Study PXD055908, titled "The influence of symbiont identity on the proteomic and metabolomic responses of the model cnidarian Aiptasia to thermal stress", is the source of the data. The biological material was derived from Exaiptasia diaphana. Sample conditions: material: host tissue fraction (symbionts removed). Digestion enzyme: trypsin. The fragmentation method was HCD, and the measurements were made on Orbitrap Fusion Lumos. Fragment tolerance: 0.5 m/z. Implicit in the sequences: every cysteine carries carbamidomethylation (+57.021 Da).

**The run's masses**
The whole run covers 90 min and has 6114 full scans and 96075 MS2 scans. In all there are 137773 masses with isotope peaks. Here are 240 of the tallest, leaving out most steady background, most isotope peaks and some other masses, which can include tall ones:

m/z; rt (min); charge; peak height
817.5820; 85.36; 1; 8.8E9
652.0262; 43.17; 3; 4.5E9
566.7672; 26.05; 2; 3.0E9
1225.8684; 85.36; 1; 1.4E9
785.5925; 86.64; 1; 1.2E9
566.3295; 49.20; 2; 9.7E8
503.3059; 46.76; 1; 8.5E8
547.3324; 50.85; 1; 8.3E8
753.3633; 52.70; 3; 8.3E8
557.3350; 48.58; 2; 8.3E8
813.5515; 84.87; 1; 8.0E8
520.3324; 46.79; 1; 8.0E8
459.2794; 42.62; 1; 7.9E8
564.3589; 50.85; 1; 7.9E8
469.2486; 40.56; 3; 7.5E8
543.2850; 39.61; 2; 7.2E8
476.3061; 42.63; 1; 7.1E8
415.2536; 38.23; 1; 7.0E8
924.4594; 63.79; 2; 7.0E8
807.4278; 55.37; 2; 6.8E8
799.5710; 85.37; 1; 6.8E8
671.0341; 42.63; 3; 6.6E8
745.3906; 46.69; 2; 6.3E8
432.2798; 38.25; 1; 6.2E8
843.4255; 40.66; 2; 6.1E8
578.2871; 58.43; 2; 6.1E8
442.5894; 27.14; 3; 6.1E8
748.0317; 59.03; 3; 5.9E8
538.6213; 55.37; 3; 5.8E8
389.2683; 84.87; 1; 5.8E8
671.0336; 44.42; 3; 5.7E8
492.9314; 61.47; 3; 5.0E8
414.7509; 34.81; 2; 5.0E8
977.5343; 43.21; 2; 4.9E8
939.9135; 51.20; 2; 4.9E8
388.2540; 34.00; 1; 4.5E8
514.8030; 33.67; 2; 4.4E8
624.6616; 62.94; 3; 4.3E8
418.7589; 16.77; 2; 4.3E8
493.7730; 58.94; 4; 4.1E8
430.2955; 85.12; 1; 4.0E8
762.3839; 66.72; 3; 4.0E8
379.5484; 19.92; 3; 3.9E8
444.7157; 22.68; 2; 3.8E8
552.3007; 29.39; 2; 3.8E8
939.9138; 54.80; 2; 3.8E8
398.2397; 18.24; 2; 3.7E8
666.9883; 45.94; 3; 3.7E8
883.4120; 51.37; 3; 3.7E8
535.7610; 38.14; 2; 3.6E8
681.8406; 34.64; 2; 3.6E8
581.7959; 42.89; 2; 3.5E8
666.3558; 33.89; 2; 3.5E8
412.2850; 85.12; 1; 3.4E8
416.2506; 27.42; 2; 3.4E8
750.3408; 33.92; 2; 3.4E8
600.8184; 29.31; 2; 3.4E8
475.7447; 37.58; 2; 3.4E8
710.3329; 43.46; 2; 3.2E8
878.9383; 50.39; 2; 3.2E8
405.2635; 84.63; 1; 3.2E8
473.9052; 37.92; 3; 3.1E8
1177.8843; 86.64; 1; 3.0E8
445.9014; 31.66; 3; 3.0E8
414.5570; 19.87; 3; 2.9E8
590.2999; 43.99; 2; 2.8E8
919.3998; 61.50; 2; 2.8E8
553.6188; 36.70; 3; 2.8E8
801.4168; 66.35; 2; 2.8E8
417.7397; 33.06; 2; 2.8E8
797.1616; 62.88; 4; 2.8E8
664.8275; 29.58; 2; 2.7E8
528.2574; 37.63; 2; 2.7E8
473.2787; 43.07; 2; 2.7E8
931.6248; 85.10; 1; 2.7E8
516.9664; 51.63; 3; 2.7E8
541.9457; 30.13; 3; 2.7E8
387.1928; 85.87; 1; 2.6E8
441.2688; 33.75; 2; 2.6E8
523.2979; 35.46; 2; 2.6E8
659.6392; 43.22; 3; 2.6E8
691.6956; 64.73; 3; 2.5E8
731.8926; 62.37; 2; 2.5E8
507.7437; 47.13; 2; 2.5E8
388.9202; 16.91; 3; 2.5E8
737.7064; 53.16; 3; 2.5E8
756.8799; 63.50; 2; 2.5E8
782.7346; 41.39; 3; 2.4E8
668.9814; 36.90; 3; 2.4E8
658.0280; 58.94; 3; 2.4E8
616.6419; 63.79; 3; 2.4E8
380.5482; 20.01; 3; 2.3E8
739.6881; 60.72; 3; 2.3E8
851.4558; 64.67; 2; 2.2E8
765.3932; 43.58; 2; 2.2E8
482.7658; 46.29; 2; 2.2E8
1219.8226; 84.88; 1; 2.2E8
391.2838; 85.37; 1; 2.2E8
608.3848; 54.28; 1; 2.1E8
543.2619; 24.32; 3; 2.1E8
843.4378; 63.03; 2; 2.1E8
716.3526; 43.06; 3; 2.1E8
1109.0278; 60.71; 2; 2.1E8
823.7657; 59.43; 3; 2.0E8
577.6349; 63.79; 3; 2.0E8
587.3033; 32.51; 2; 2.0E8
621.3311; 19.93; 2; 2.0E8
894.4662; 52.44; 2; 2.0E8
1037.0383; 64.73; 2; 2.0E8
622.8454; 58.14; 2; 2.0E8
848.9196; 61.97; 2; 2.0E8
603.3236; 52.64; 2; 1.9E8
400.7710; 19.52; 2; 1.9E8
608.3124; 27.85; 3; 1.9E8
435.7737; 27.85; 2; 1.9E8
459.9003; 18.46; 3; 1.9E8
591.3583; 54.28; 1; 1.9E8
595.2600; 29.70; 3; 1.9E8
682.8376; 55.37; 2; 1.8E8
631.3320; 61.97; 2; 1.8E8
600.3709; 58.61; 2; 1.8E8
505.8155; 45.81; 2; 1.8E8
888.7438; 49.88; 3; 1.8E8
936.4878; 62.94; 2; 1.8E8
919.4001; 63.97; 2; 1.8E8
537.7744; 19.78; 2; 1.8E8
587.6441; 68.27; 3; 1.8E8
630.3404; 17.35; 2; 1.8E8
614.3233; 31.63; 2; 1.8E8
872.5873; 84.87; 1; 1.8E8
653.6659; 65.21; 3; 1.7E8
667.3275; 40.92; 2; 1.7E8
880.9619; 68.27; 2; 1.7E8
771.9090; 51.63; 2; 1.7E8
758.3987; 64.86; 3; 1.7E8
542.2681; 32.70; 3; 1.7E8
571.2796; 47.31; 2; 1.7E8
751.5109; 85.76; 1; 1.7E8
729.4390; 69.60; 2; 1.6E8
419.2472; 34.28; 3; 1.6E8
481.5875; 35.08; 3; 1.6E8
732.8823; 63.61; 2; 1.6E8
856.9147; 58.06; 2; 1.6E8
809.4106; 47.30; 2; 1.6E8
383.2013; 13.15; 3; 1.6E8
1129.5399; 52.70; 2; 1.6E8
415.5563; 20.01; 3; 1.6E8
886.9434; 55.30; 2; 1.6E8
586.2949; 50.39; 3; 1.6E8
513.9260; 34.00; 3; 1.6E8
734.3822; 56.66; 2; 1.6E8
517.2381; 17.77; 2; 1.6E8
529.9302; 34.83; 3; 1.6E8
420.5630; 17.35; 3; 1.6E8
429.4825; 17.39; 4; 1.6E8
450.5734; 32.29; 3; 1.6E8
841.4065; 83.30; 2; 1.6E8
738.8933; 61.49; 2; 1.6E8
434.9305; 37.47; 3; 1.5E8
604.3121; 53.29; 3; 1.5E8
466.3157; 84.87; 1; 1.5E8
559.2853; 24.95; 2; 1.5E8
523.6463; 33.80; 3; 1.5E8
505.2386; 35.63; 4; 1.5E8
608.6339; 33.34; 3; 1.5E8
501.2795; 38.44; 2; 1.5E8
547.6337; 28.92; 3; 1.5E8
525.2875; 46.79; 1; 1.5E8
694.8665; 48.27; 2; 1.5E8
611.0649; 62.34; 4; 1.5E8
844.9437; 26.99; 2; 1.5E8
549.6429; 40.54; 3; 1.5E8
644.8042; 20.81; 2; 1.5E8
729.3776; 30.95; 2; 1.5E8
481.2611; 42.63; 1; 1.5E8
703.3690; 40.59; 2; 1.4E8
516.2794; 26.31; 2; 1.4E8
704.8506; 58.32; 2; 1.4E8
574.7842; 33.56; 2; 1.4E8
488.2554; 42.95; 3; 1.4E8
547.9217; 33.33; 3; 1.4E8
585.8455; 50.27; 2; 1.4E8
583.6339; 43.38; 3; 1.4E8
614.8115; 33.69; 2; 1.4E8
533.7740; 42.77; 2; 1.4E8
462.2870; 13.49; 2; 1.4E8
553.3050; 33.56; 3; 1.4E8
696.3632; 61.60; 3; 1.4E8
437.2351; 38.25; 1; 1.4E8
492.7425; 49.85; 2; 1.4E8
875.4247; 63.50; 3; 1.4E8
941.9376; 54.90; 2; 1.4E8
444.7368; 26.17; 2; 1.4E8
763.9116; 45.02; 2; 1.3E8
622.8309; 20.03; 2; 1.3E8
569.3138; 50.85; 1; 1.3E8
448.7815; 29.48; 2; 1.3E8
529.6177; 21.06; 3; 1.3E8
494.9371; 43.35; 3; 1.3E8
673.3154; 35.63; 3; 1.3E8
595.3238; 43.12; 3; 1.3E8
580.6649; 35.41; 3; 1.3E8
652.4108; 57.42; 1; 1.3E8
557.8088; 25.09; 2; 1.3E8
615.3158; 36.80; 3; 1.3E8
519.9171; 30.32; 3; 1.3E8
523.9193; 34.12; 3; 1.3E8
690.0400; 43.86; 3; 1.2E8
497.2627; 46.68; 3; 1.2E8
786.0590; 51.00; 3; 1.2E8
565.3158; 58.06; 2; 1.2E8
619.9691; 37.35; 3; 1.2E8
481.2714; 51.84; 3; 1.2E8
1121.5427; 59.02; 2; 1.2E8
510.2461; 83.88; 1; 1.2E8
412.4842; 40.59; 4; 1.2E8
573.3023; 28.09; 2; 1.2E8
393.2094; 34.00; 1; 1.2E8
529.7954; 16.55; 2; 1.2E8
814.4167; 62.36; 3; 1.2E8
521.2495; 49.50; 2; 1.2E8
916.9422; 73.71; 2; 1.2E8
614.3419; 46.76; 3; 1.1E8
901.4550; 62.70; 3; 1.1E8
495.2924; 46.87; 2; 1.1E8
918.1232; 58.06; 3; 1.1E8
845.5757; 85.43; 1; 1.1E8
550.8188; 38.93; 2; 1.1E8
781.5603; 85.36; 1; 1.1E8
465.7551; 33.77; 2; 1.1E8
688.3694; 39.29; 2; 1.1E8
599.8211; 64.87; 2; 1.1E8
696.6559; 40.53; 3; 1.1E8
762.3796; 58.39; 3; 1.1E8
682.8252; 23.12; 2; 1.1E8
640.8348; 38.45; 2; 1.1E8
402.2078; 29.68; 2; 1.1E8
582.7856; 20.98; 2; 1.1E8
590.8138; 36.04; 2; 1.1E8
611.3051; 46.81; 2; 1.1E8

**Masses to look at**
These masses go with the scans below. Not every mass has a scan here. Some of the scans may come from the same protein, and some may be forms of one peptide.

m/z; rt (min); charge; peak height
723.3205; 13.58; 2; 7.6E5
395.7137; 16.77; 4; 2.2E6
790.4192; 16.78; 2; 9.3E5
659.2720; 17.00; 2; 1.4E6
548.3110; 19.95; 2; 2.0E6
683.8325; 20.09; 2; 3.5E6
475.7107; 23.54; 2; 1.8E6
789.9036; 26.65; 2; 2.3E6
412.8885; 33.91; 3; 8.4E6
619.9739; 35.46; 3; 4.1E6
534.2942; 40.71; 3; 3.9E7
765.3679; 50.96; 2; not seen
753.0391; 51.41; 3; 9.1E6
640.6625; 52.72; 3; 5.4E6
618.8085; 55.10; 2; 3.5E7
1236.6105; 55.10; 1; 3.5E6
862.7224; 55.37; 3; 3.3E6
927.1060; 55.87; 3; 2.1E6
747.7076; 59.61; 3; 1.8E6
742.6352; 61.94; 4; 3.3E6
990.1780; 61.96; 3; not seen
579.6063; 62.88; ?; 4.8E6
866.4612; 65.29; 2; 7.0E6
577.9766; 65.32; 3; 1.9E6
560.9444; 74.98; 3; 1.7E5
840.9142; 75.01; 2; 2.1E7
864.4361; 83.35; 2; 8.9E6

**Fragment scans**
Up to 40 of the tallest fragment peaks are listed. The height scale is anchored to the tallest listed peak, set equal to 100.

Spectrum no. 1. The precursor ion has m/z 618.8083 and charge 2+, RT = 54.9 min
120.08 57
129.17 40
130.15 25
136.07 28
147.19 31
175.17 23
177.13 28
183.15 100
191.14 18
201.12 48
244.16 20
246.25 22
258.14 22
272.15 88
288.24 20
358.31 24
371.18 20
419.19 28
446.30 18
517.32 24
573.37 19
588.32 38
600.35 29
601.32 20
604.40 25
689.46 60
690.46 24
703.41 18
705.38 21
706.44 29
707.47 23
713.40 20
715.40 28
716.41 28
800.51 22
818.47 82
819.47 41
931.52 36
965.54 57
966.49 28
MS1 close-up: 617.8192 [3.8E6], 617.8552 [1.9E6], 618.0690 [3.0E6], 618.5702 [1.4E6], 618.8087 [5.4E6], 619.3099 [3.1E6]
Sequences that fit:
1. [+42.0106]-SAAFETAAAEVK (confidence 0.99)
Source protein: ACB domain-containing protein (A0A913WRU8)
Matched peaks: 120.08 imm. F; 129.17 y1-H2O; 147.19 y1; 183.15 b2-H2O; 201.12 b2; 244.16 a3; 246.25 y2; 272.15 b3; 358.31 y3-NH3; 419.19 b4; 446.30 y4; 517.32 y5; 588.32 y6; 689.46 y7; 690.46 y7 13C; 800.51 y8-H2O; 818.47 y8; 819.47 y8 13C; 965.54 y9; 966.49 y9 13C

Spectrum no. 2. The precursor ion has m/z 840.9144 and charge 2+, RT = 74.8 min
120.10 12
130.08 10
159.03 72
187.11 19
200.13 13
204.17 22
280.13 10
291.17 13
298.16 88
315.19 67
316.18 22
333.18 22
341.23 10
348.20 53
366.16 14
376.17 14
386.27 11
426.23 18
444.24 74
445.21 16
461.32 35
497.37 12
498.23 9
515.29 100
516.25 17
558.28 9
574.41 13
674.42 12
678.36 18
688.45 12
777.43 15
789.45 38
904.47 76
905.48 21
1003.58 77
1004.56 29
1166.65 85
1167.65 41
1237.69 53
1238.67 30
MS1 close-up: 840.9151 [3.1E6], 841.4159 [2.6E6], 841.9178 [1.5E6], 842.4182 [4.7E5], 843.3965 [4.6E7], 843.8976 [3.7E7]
Sequences that fit:
1. [+42.0106]-SWQAYVDTNLLGSGK (confidence 0.99)
Source protein: Profilin (A0A913XQW5)
Matched peaks: 130.08 b1; 159.03 imm. W; 187.11 y2-NH3; 204.17 y2; 291.17 y3; 298.16 b2-H2O; 316.18 b2; 348.20 y4; 386.27 y8-H2O++; 426.23 b3-H2O; 444.24 b3; 445.21 b3 13C; 461.32 y5; 497.37 b4-H2O; 515.29 b4; 516.25 b4 13C; 574.41 y6; 674.42 y13-H2O++; 678.36 b5; 688.45 y7; 777.43 b6; 789.45 y8; 904.47 y9; 905.48 y9 13C; 1003.58 y10; 1004.56 y10 13C; 1166.65 y11; 1167.65 y11 13C; 1237.69 y12; 1238.67 y12 13C

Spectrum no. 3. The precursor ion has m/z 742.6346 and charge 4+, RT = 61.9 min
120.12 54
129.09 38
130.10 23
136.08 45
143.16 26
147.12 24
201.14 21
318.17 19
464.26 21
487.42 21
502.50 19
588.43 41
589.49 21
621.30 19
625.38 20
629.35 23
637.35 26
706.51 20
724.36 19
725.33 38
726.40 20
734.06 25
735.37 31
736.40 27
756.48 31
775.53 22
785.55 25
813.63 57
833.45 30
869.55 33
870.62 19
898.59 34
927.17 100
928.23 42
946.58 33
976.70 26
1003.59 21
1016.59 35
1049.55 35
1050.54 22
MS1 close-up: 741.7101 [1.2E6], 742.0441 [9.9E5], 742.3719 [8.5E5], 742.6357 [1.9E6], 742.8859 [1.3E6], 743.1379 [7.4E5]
Sequences that fit:
1. IKDAGGVDLFVGGIGPDGHIAFNEPGSSLK (confidence 0.90)
Source protein: Glucosamine-6-phosphate isomerase (A0A913XXM3)
Matched peaks: 120.12 imm. F; 129.09 y1-H2O; 147.12 y1; 588.43 y6; 589.49 y6 13C; 756.48 b8; 813.63 y16++; 869.55 b9; 870.62 b9 13C; 898.59 y18++; 927.17 y19++; 976.70 y20++; 1016.59 b10; 1049.55 y10; 1050.54 y10 13C

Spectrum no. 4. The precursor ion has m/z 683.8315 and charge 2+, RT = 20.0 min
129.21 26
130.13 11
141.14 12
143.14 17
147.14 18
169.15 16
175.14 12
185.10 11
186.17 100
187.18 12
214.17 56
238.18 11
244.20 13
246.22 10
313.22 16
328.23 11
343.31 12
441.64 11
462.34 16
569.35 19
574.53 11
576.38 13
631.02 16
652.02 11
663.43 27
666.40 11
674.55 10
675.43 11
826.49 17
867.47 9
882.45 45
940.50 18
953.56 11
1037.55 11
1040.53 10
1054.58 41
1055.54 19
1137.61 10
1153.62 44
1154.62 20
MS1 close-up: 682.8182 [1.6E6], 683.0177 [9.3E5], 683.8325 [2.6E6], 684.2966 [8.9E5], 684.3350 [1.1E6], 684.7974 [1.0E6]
Sequences that fit:
1. NVVNNYSNSEVK (confidence 0.99)
Source protein: ENTH domain-containing protein (A0A913X6F6)
Matched peaks: 129.21 y1-H2O; 147.14 y1; 186.17 a2; 214.17 b2; 246.22 y2; 313.22 b3; 462.34 y4; 576.38 y5; 663.43 y6; 826.49 y7; 940.50 y8; 1037.55 y9-NH3; 1054.58 y9; 1055.54 y9 13C; 1153.62 y10; 1154.62 y10 13C

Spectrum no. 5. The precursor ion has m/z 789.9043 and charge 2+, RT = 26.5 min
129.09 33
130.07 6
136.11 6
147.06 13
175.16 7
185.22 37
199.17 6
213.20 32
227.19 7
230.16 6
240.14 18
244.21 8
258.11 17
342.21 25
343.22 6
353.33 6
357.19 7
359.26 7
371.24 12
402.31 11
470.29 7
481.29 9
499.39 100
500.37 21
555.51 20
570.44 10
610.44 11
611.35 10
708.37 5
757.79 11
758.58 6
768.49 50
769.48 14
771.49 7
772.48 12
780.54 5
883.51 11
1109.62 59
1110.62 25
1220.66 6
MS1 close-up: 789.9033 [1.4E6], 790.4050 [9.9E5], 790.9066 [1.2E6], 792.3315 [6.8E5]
Sequences that fit:
1. LVEQPEDPTAPPSAK (confidence 0.99)
Source protein: Glucosamine-6-phosphate isomerase (A0A913XXM3)
Matched peaks: 129.09 y1-H2O; 147.06 y1; 185.22 a2; 213.20 b2; 342.21 b3; 402.31 y4; 470.29 b4; 481.29 y5-H2O; 499.39 y5; 500.37 y5 13C; 555.51 y11++; 570.44 y6; 610.44 y12-H2O++; 768.49 y8; 769.48 y8 13C; 883.51 y9; 1109.62 y11; 1110.62 y11 13C; 1220.66 y12-NH3

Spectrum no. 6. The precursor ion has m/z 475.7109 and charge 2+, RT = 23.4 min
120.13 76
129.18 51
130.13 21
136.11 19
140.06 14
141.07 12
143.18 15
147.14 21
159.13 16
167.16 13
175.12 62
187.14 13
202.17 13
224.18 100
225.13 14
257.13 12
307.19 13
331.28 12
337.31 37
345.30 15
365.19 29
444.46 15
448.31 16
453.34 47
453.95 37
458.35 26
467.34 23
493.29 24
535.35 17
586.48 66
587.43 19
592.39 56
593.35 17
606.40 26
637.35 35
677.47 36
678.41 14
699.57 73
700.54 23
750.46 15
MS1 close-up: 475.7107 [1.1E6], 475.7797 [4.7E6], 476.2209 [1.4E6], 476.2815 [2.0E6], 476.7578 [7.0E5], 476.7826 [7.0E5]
Sequences that fit: no peptide assigned

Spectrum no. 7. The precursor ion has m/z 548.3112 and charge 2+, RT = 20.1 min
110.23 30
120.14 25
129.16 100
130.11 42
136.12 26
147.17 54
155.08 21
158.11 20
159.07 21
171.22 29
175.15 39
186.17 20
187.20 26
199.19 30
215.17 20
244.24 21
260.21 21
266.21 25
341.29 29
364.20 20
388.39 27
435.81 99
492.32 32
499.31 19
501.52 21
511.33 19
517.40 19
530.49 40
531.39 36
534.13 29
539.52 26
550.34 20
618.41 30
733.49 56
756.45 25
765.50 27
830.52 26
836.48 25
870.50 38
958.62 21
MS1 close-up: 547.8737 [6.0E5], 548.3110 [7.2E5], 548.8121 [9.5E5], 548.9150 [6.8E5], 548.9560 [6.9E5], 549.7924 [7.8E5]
Sequences that fit:
1. HQETVIGALK (confidence 0.99)
Source protein: AP-2 complex subunit alpha (A0A913XM34)
Matched peaks: 129.16 y1-H2O; 147.17 y1; 260.21 y2; 266.21 b2; 388.39 y4; 501.52 y5; 539.52 prec-H2O++; 765.50 b7; 830.52 y8; 836.48 b8; 958.62 y9

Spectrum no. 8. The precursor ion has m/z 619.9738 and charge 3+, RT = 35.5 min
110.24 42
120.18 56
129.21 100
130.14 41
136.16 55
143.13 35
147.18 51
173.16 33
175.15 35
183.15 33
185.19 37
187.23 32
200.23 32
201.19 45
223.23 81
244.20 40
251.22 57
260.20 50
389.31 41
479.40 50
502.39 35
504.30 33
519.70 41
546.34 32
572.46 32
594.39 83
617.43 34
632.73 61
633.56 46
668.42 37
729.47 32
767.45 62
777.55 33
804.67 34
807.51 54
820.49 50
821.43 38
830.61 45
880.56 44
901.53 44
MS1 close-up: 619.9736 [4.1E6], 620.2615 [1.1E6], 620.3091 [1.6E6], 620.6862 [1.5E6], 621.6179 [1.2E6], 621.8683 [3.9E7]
Sequences that fit:
1. HIDIDPEHANVLDGNAK (confidence 0.99)
Source protein: Glucosamine-6-phosphate isomerase (A0A913XXM3)
Matched peaks: 110.24 imm. H; 129.21 y1-H2O; 147.18 y1; 200.23 y2-H2O; 223.23 a2; 251.22 b2; 389.31 y4; 479.40 b8++ or b4; 504.30 y5; 594.39 b5; 617.43 y6; 804.67 y15++; 820.49 b7; 830.61 y8; 901.53 y9

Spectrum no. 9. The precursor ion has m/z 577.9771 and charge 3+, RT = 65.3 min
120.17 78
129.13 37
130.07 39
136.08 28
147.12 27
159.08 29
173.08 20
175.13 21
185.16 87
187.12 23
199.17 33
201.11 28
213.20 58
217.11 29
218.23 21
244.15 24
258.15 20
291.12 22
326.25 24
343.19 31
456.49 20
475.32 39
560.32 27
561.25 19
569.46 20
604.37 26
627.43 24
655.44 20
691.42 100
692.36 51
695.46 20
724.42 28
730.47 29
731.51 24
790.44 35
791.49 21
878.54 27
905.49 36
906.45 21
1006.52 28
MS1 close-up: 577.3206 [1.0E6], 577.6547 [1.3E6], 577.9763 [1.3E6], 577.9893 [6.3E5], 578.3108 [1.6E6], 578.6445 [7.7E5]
Sequences that fit:
1. LVILDTATDVSEWAAK (confidence 0.99)
Source protein: Glucosamine-6-phosphate isomerase (A0A913XXM3)
Matched peaks: 129.13 y1-H2O; 147.12 y1; 159.08 imm. W; 185.16 a2; 201.11 y2-NH3; 213.20 b2; 218.23 y2; 326.25 b3; 475.32 y4; 604.37 y5; 627.43 a6; 655.44 b6; 691.42 y6; 692.36 y6 13C; 790.44 y7; 791.49 y7 13C; 905.49 y8; 906.45 y8 13C; 1006.52 y9

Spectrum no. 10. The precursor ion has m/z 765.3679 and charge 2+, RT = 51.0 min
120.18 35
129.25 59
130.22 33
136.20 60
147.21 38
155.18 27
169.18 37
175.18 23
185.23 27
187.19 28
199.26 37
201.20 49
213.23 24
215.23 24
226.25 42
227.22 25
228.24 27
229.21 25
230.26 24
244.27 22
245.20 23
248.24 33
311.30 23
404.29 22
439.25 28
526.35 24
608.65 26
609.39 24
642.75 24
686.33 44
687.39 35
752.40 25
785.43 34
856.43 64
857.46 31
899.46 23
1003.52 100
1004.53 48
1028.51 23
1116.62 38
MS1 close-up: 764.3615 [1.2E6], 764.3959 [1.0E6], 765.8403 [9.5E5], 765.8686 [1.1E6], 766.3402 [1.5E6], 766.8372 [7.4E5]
Sequences that fit:
1. STGPALFAVCYDTK (confidence 0.99)
Source protein: Uncharacterized protein (A0A913YGA3)
Matched peaks: 120.18 imm. F; 129.25 y1-H2O; 136.20 imm. Y; 147.21 y1; 228.24 b3-H2O; 248.24 y2; 526.35 y4; 642.75 y11++; 686.33 y5; 785.43 y6; 856.43 y7; 857.46 y7 13C; 1003.52 y8; 1116.62 y9

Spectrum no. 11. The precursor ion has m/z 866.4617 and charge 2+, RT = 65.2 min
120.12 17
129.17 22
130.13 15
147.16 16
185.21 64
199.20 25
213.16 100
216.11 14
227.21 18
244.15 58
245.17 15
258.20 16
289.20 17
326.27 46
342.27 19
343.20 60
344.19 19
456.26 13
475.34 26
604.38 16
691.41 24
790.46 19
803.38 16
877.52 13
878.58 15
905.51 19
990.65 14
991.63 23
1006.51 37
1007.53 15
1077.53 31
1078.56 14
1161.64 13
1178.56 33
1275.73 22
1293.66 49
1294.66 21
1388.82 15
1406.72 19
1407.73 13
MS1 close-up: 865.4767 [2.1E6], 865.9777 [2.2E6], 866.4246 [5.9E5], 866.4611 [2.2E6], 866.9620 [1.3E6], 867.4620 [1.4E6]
The same neutral mass as scan 9, in a different charge state and at about the same time. The peaks in common include that scan's b3, y1, y4, y5, y6, y7, y8 and y9.
Sequences that fit:
1. LVILDTATDVSEWAAK (confidence 0.99)
Source protein: Glucosamine-6-phosphate isomerase (A0A913XXM3)
Matched peaks: 129.17 y1-H2O; 147.16 y1; 185.21 a2; 213.16 b2; 289.20 y3; 326.27 b3; 475.34 y4; 604.38 y5; 691.41 y6; 790.46 y7; 905.51 y8; 1006.51 y9; 1007.53 y9 13C; 1077.53 y10; 1078.56 y10 13C; 1161.64 y11-NH3; 1178.56 y11; 1293.66 y12; 1294.66 y12 13C; 1406.72 y13; 1407.73 y13 13C

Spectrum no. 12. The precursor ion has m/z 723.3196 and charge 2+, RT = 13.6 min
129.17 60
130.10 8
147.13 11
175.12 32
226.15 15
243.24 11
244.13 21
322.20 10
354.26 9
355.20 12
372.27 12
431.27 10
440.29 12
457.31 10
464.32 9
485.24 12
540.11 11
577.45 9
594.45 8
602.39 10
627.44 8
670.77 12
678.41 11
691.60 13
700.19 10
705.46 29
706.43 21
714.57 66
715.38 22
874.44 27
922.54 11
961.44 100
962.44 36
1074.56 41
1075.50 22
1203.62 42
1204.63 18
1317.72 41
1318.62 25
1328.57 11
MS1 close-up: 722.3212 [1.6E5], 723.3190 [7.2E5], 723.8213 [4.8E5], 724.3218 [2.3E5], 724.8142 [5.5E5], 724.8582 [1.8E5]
Sequences that fit:
1. KNEISCSSSYDR (confidence 0.99)
Source protein: Uncharacterized protein (A0A913WWE8)
Matched peaks: 175.12 y1; 226.15 b2-NH3; 243.24 b2; 354.26 b3-H2O; 355.20 b3-NH3; 372.27 b3; 457.31 a4; 485.24 b4; 602.39 y10++; 627.44 y5; 714.57 prec-H2O++; 874.44 y7; 961.44 y8; 962.44 y8 13C; 1074.56 y9; 1075.50 y9 13C; 1203.62 y10; 1204.63 y10 13C; 1317.72 y11; 1318.62 y11 13C

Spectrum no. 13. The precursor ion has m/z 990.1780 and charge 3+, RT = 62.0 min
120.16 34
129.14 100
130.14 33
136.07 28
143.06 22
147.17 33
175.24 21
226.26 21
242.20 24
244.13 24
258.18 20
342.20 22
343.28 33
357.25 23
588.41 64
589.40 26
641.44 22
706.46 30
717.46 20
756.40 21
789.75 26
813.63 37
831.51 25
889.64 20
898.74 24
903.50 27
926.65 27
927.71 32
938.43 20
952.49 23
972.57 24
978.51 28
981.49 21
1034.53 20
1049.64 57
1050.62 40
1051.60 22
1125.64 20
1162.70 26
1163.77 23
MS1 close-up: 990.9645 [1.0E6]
Sequences that fit:
1. IKDAGGVDLFVGGIGPDGHIAFNEPGSSLK at M+1 (confidence 0.99)
Source protein: Glucosamine-6-phosphate isomerase (A0A913XXM3)
Matched peaks: 120.16 imm. F; 129.14 y1-H2O; 147.17 y1; 242.20 b2; 357.25 b3; 588.41 y6; 589.40 y6 13C; 641.44 b7; 717.46 y7; 756.40 b8; 813.63 y16++; 831.51 y8; 889.64 y18-H2O++; 898.74 y18++; 903.50 b19++ or b28+++; 952.49 y29+++; 978.51 y9; 1049.64 y10; 1050.62 y10 13C; 1162.70 y11; 1163.77 y11 13C

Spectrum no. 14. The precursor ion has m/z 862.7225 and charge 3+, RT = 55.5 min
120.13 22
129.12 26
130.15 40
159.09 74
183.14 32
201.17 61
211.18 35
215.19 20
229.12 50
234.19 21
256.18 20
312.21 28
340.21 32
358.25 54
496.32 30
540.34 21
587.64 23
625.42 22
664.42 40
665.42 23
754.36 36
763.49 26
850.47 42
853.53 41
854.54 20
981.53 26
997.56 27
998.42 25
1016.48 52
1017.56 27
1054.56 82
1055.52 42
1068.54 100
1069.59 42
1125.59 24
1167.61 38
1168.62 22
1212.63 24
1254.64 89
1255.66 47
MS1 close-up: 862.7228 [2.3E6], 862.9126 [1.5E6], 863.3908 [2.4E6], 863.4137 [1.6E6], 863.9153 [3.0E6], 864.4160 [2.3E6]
Sequences that fit:
1. AAIFGHDGSCWATSAGFSVSTEEAK (confidence 0.90)
Source protein: Profilin (A0A913XQW5)
Matched peaks: 120.13 imm. F; 129.12 y1-H2O; 130.15 y1-NH3; 159.09 imm. W; 201.17 y2-NH3; 256.18 b3; 664.42 y6; 665.42 y6 13C; 763.49 y7; 850.47 y8; 997.56 y9; 1016.48 b10; 1017.56 b10 13C; 1054.56 y10; 1055.52 y10 13C; 1125.59 y11; 1212.63 y12

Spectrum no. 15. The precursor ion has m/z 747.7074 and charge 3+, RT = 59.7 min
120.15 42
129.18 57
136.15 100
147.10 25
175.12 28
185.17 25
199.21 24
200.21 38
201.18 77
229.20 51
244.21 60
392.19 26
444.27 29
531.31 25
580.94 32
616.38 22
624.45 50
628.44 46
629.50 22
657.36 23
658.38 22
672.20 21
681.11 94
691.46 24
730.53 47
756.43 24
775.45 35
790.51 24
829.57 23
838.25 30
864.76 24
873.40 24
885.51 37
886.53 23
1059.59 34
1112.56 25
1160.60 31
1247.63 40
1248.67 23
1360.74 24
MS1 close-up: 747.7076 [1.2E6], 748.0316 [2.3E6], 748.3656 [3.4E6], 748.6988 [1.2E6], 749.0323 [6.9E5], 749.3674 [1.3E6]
Sequences that fit:
1. NLNAKPTDEEMLEVYALYK (confidence 0.90)
Source protein: ACB domain-containing protein (A0A913WRU8)
Matched peaks: 129.18 y1-H2O; 136.15 imm. Y; 147.10 y1; 200.21 a2; 657.36 y5; 672.20 y17+++; 756.43 y6; 885.51 y7; 886.53 y7 13C; 1112.56 b10

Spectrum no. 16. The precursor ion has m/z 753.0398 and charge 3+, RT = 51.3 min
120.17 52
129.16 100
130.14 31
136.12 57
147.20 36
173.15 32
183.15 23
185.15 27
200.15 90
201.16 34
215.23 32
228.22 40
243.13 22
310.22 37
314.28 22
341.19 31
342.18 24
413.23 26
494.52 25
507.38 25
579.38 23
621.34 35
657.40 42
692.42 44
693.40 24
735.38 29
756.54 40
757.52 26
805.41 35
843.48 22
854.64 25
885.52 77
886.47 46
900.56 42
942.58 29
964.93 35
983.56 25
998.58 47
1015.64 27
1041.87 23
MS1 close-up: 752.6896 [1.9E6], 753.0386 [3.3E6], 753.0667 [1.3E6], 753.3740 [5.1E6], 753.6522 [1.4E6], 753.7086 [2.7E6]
Compared with scan 15, this peptide measures about 16.00 Da heavier. Recurring here: that scan's y1, y5, y6 and y7.
Sequences that fit:
1. NLNAKPTDEEM[+15.9949]LEVYALYK (confidence 0.99)
Source protein: ACB domain-containing protein (A0A913WRU8)
Matched peaks: 129.16 y1-H2O; 136.12 imm. Y; 147.20 y1; 200.15 a2; 228.22 b2; 310.22 y2; 314.28 a3; 413.23 b4; 494.52 y4; 621.34 b6-NH3 or b11-H2O++; 657.40 y5; 756.54 y6; 885.52 y7; 886.47 y7 13C; 983.56 b9; 998.58 y8; 1015.64 y17++

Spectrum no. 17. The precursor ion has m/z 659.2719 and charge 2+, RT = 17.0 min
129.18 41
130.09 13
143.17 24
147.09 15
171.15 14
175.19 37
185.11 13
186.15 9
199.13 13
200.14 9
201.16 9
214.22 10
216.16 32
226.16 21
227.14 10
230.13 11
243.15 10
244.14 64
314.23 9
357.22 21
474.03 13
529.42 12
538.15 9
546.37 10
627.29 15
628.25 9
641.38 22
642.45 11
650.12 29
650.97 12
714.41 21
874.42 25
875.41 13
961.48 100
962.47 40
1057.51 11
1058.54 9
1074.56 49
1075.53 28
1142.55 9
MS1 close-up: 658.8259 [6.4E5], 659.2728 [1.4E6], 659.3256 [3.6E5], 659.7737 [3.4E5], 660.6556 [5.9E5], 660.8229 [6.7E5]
Against scan 12, the neutral mass is about 128.10 Da lighter. Shared peaks include that scan's y1, y5, y7, y8 and y9. Shifted by that mass: scan 12's b3 to 244.14 (b2 here), b4 to 357.22 (b3 here).
Sequences that fit:
1. NEISCSSSYDR (confidence 0.99)
Source protein: Uncharacterized protein (A0A913WWE8)
Matched peaks: 175.19 y1; 216.16 a2; 226.16 b2-H2O; 244.14 b2; 314.23 y5++; 357.22 b3; 627.29 y5; 714.41 y6; 874.42 y7; 875.41 y7 13C; 961.48 y8; 962.47 y8 13C; 1057.51 y9-NH3; 1058.54 y9-NH3 13C; 1074.56 y9; 1075.53 y9 13C

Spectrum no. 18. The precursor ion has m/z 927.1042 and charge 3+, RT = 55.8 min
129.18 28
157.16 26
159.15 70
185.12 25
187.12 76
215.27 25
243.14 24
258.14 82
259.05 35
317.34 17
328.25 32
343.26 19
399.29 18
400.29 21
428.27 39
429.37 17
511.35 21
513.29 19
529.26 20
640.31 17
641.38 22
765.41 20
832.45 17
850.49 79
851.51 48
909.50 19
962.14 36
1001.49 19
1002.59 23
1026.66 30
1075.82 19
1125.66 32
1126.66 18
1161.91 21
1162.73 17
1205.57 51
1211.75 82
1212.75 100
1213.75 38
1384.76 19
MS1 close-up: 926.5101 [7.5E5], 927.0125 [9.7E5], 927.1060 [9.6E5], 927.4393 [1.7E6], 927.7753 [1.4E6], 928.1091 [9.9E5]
Sequences that fit:
1. SVAISGNVECQSYGSDFKPLCYGLK (confidence 0.90)
Source protein: Uncharacterized protein (A0A913YGA3)
Matched peaks: 129.18 y1-H2O; 159.15 a2; 187.12 b2; 243.14 y2-NH3; 258.14 b3; 317.34 y3; 343.26 a4; 640.31 y5; 765.41 y13-H2O++; 832.45 y7-H2O; 850.49 y7; 851.51 y7 13C; 962.14 y16++; 1026.66 y17++; 1075.82 y18++; 1125.66 y9; 1126.66 y9 13C; 1161.91 y20++; 1384.76 y12

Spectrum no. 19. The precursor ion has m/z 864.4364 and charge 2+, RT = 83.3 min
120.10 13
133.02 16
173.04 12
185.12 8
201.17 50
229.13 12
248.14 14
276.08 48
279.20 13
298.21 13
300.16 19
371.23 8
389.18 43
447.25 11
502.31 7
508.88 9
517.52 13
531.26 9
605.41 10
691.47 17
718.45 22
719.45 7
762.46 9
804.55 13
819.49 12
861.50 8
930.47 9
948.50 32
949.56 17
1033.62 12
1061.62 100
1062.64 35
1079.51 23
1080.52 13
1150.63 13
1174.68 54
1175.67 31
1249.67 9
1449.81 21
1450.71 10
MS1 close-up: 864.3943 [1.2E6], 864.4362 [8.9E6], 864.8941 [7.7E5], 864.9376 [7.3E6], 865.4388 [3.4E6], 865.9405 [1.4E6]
Sequences that fit:
1. AEVAPHLTELLCDLF (confidence 0.99)
Source protein: AP-2 complex subunit alpha (A0A913XM34)
Matched peaks: 120.10 imm. F; 173.04 a2; 201.17 b2; 279.20 y2; 300.16 b3; 371.23 b4; 531.26 b10++; 605.41 b6; 718.45 b7; 719.45 b7 13C; 762.46 y6-H2O; 819.49 b8; 930.47 b9-H2O; 948.50 b9; 949.56 b9 13C; 1033.62 a10; 1061.62 b10; 1062.64 b10 13C; 1174.68 b11; 1175.67 b11 13C; 1449.81 b13; 1450.71 b13 13C

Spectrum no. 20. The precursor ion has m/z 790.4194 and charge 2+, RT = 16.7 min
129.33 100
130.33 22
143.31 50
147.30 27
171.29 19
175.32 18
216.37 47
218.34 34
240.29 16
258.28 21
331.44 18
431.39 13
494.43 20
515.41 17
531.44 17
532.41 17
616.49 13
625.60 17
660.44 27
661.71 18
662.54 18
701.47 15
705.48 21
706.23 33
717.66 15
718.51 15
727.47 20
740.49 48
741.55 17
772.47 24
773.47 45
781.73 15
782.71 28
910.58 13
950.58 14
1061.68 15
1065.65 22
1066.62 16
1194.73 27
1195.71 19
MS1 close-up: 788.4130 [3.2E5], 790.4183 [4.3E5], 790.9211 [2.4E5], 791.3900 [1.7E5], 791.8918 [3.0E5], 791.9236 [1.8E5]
Sequences that fit:
1. GISKEDAEQKYIAK (confidence 0.99)
Source protein: ACB domain-containing protein (A0A913WRU8)
Matched peaks: 129.33 y1-H2O; 143.31 a2; 147.30 y1; 171.29 b2; 218.34 y2; 240.29 b3-H2O; 258.28 b3; 331.44 y3; 431.39 y7-H2O++; 494.43 y4; 515.41 b5; 625.60 b11++; 701.47 b7; 705.48 y12++; 717.66 b13++; 781.73 prec-H2O++; 950.58 y8; 1065.65 y9; 1066.62 y9 13C; 1194.73 y10; 1195.71 y10 13C

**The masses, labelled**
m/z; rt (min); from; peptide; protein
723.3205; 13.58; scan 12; KNEISCSSSYDR; Uncharacterized protein (A0A913WWE8)
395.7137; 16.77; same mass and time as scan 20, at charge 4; GISKEDAEQKYIAK; ACB domain-containing protein (A0A913WRU8)
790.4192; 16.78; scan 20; GISKEDAEQKYIAK; ACB domain-containing protein (A0A913WRU8)
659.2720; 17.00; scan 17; NEISCSSSYDR; Uncharacterized protein (A0A913WWE8)
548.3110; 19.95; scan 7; HQETVIGALK; AP-2 complex subunit alpha (A0A913XM34)
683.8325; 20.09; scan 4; NVVNNYSNSEVK; ENTH domain-containing protein (A0A913X6F6)
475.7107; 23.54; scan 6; not assigned; -
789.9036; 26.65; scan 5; LVEQPEDPTAPPSAK; Glucosamine-6-phosphate isomerase (A0A913XXM3)
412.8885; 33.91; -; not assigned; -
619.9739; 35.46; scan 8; HIDIDPEHANVLDGNAK; Glucosamine-6-phosphate isomerase (A0A913XXM3)
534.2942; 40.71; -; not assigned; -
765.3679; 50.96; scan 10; STGPALFAVCYDTK; Uncharacterized protein (A0A913YGA3)
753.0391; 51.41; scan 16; NLNAKPTDEEM[+15.9949]LEVYALYK; ACB domain-containing protein (A0A913WRU8)
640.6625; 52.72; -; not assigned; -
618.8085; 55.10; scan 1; [+42.0106]-SAAFETAAAEVK; ACB domain-containing protein (A0A913WRU8)
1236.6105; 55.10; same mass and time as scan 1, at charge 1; [+42.0106]-SAAFETAAAEVK; ACB domain-containing protein (A0A913WRU8)
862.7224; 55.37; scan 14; AAIFGHDGSCWATSAGFSVSTEEAK; Profilin (A0A913XQW5)
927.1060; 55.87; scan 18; SVAISGNVECQSYGSDFKPLCYGLK; Uncharacterized protein (A0A913YGA3)
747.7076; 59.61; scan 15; NLNAKPTDEEMLEVYALYK; ACB domain-containing protein (A0A913WRU8)
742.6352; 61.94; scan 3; IKDAGGVDLFVGGIGPDGHIAFNEPGSSLK; Glucosamine-6-phosphate isomerase (A0A913XXM3)
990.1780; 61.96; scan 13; IKDAGGVDLFVGGIGPDGHIAFNEPGSSLK at M+1; Glucosamine-6-phosphate isomerase (A0A913XXM3)
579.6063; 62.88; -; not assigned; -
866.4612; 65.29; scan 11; LVILDTATDVSEWAAK; Glucosamine-6-phosphate isomerase (A0A913XXM3)
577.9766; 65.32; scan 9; LVILDTATDVSEWAAK; Glucosamine-6-phosphate isomerase (A0A913XXM3)
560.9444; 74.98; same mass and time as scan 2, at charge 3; [+42.0106]-SWQAYVDTNLLGSGK; Profilin (A0A913XQW5)
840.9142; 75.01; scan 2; [+42.0106]-SWQAYVDTNLLGSGK; Profilin (A0A913XQW5)
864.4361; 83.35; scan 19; AEVAPHLTELLCDLF; AP-2 complex subunit alpha (A0A913XM34)

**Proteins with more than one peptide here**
- Scans 1, 15, 16 and 20: 3 peptides of ACB domain-containing protein (A0A913WRU8). These scans cover residues 2-32 and 63-76 of its 87 residues.
- Scans 2 and 14: 2 peptides of Profilin (A0A913XQW5). These scans cover residues 2-16 and 20-44 of its 125 residues.
- Scans 3, 5, 8, 9, 11 and 13: 4 peptides of Glucosamine-6-phosphate isomerase (A0A913XXM3). These scans cover residues 3-18, 96-112, 125-154 and 265-279 of its 288 residues.
- Scans 7 and 19: 2 peptides of AP-2 complex subunit alpha (A0A913XM34). These scans cover residues 365-374 and 927-941 of its 941 residues.
- Scans 10 and 18: 2 peptides of Uncharacterized protein (A0A913YGA3). These scans cover residues 47-85 of its 318 residues.
- Scans 12 and 17: 2 peptides of Uncharacterized protein (A0A913WWE8). These scans cover residues 34-45 of its 114 residues.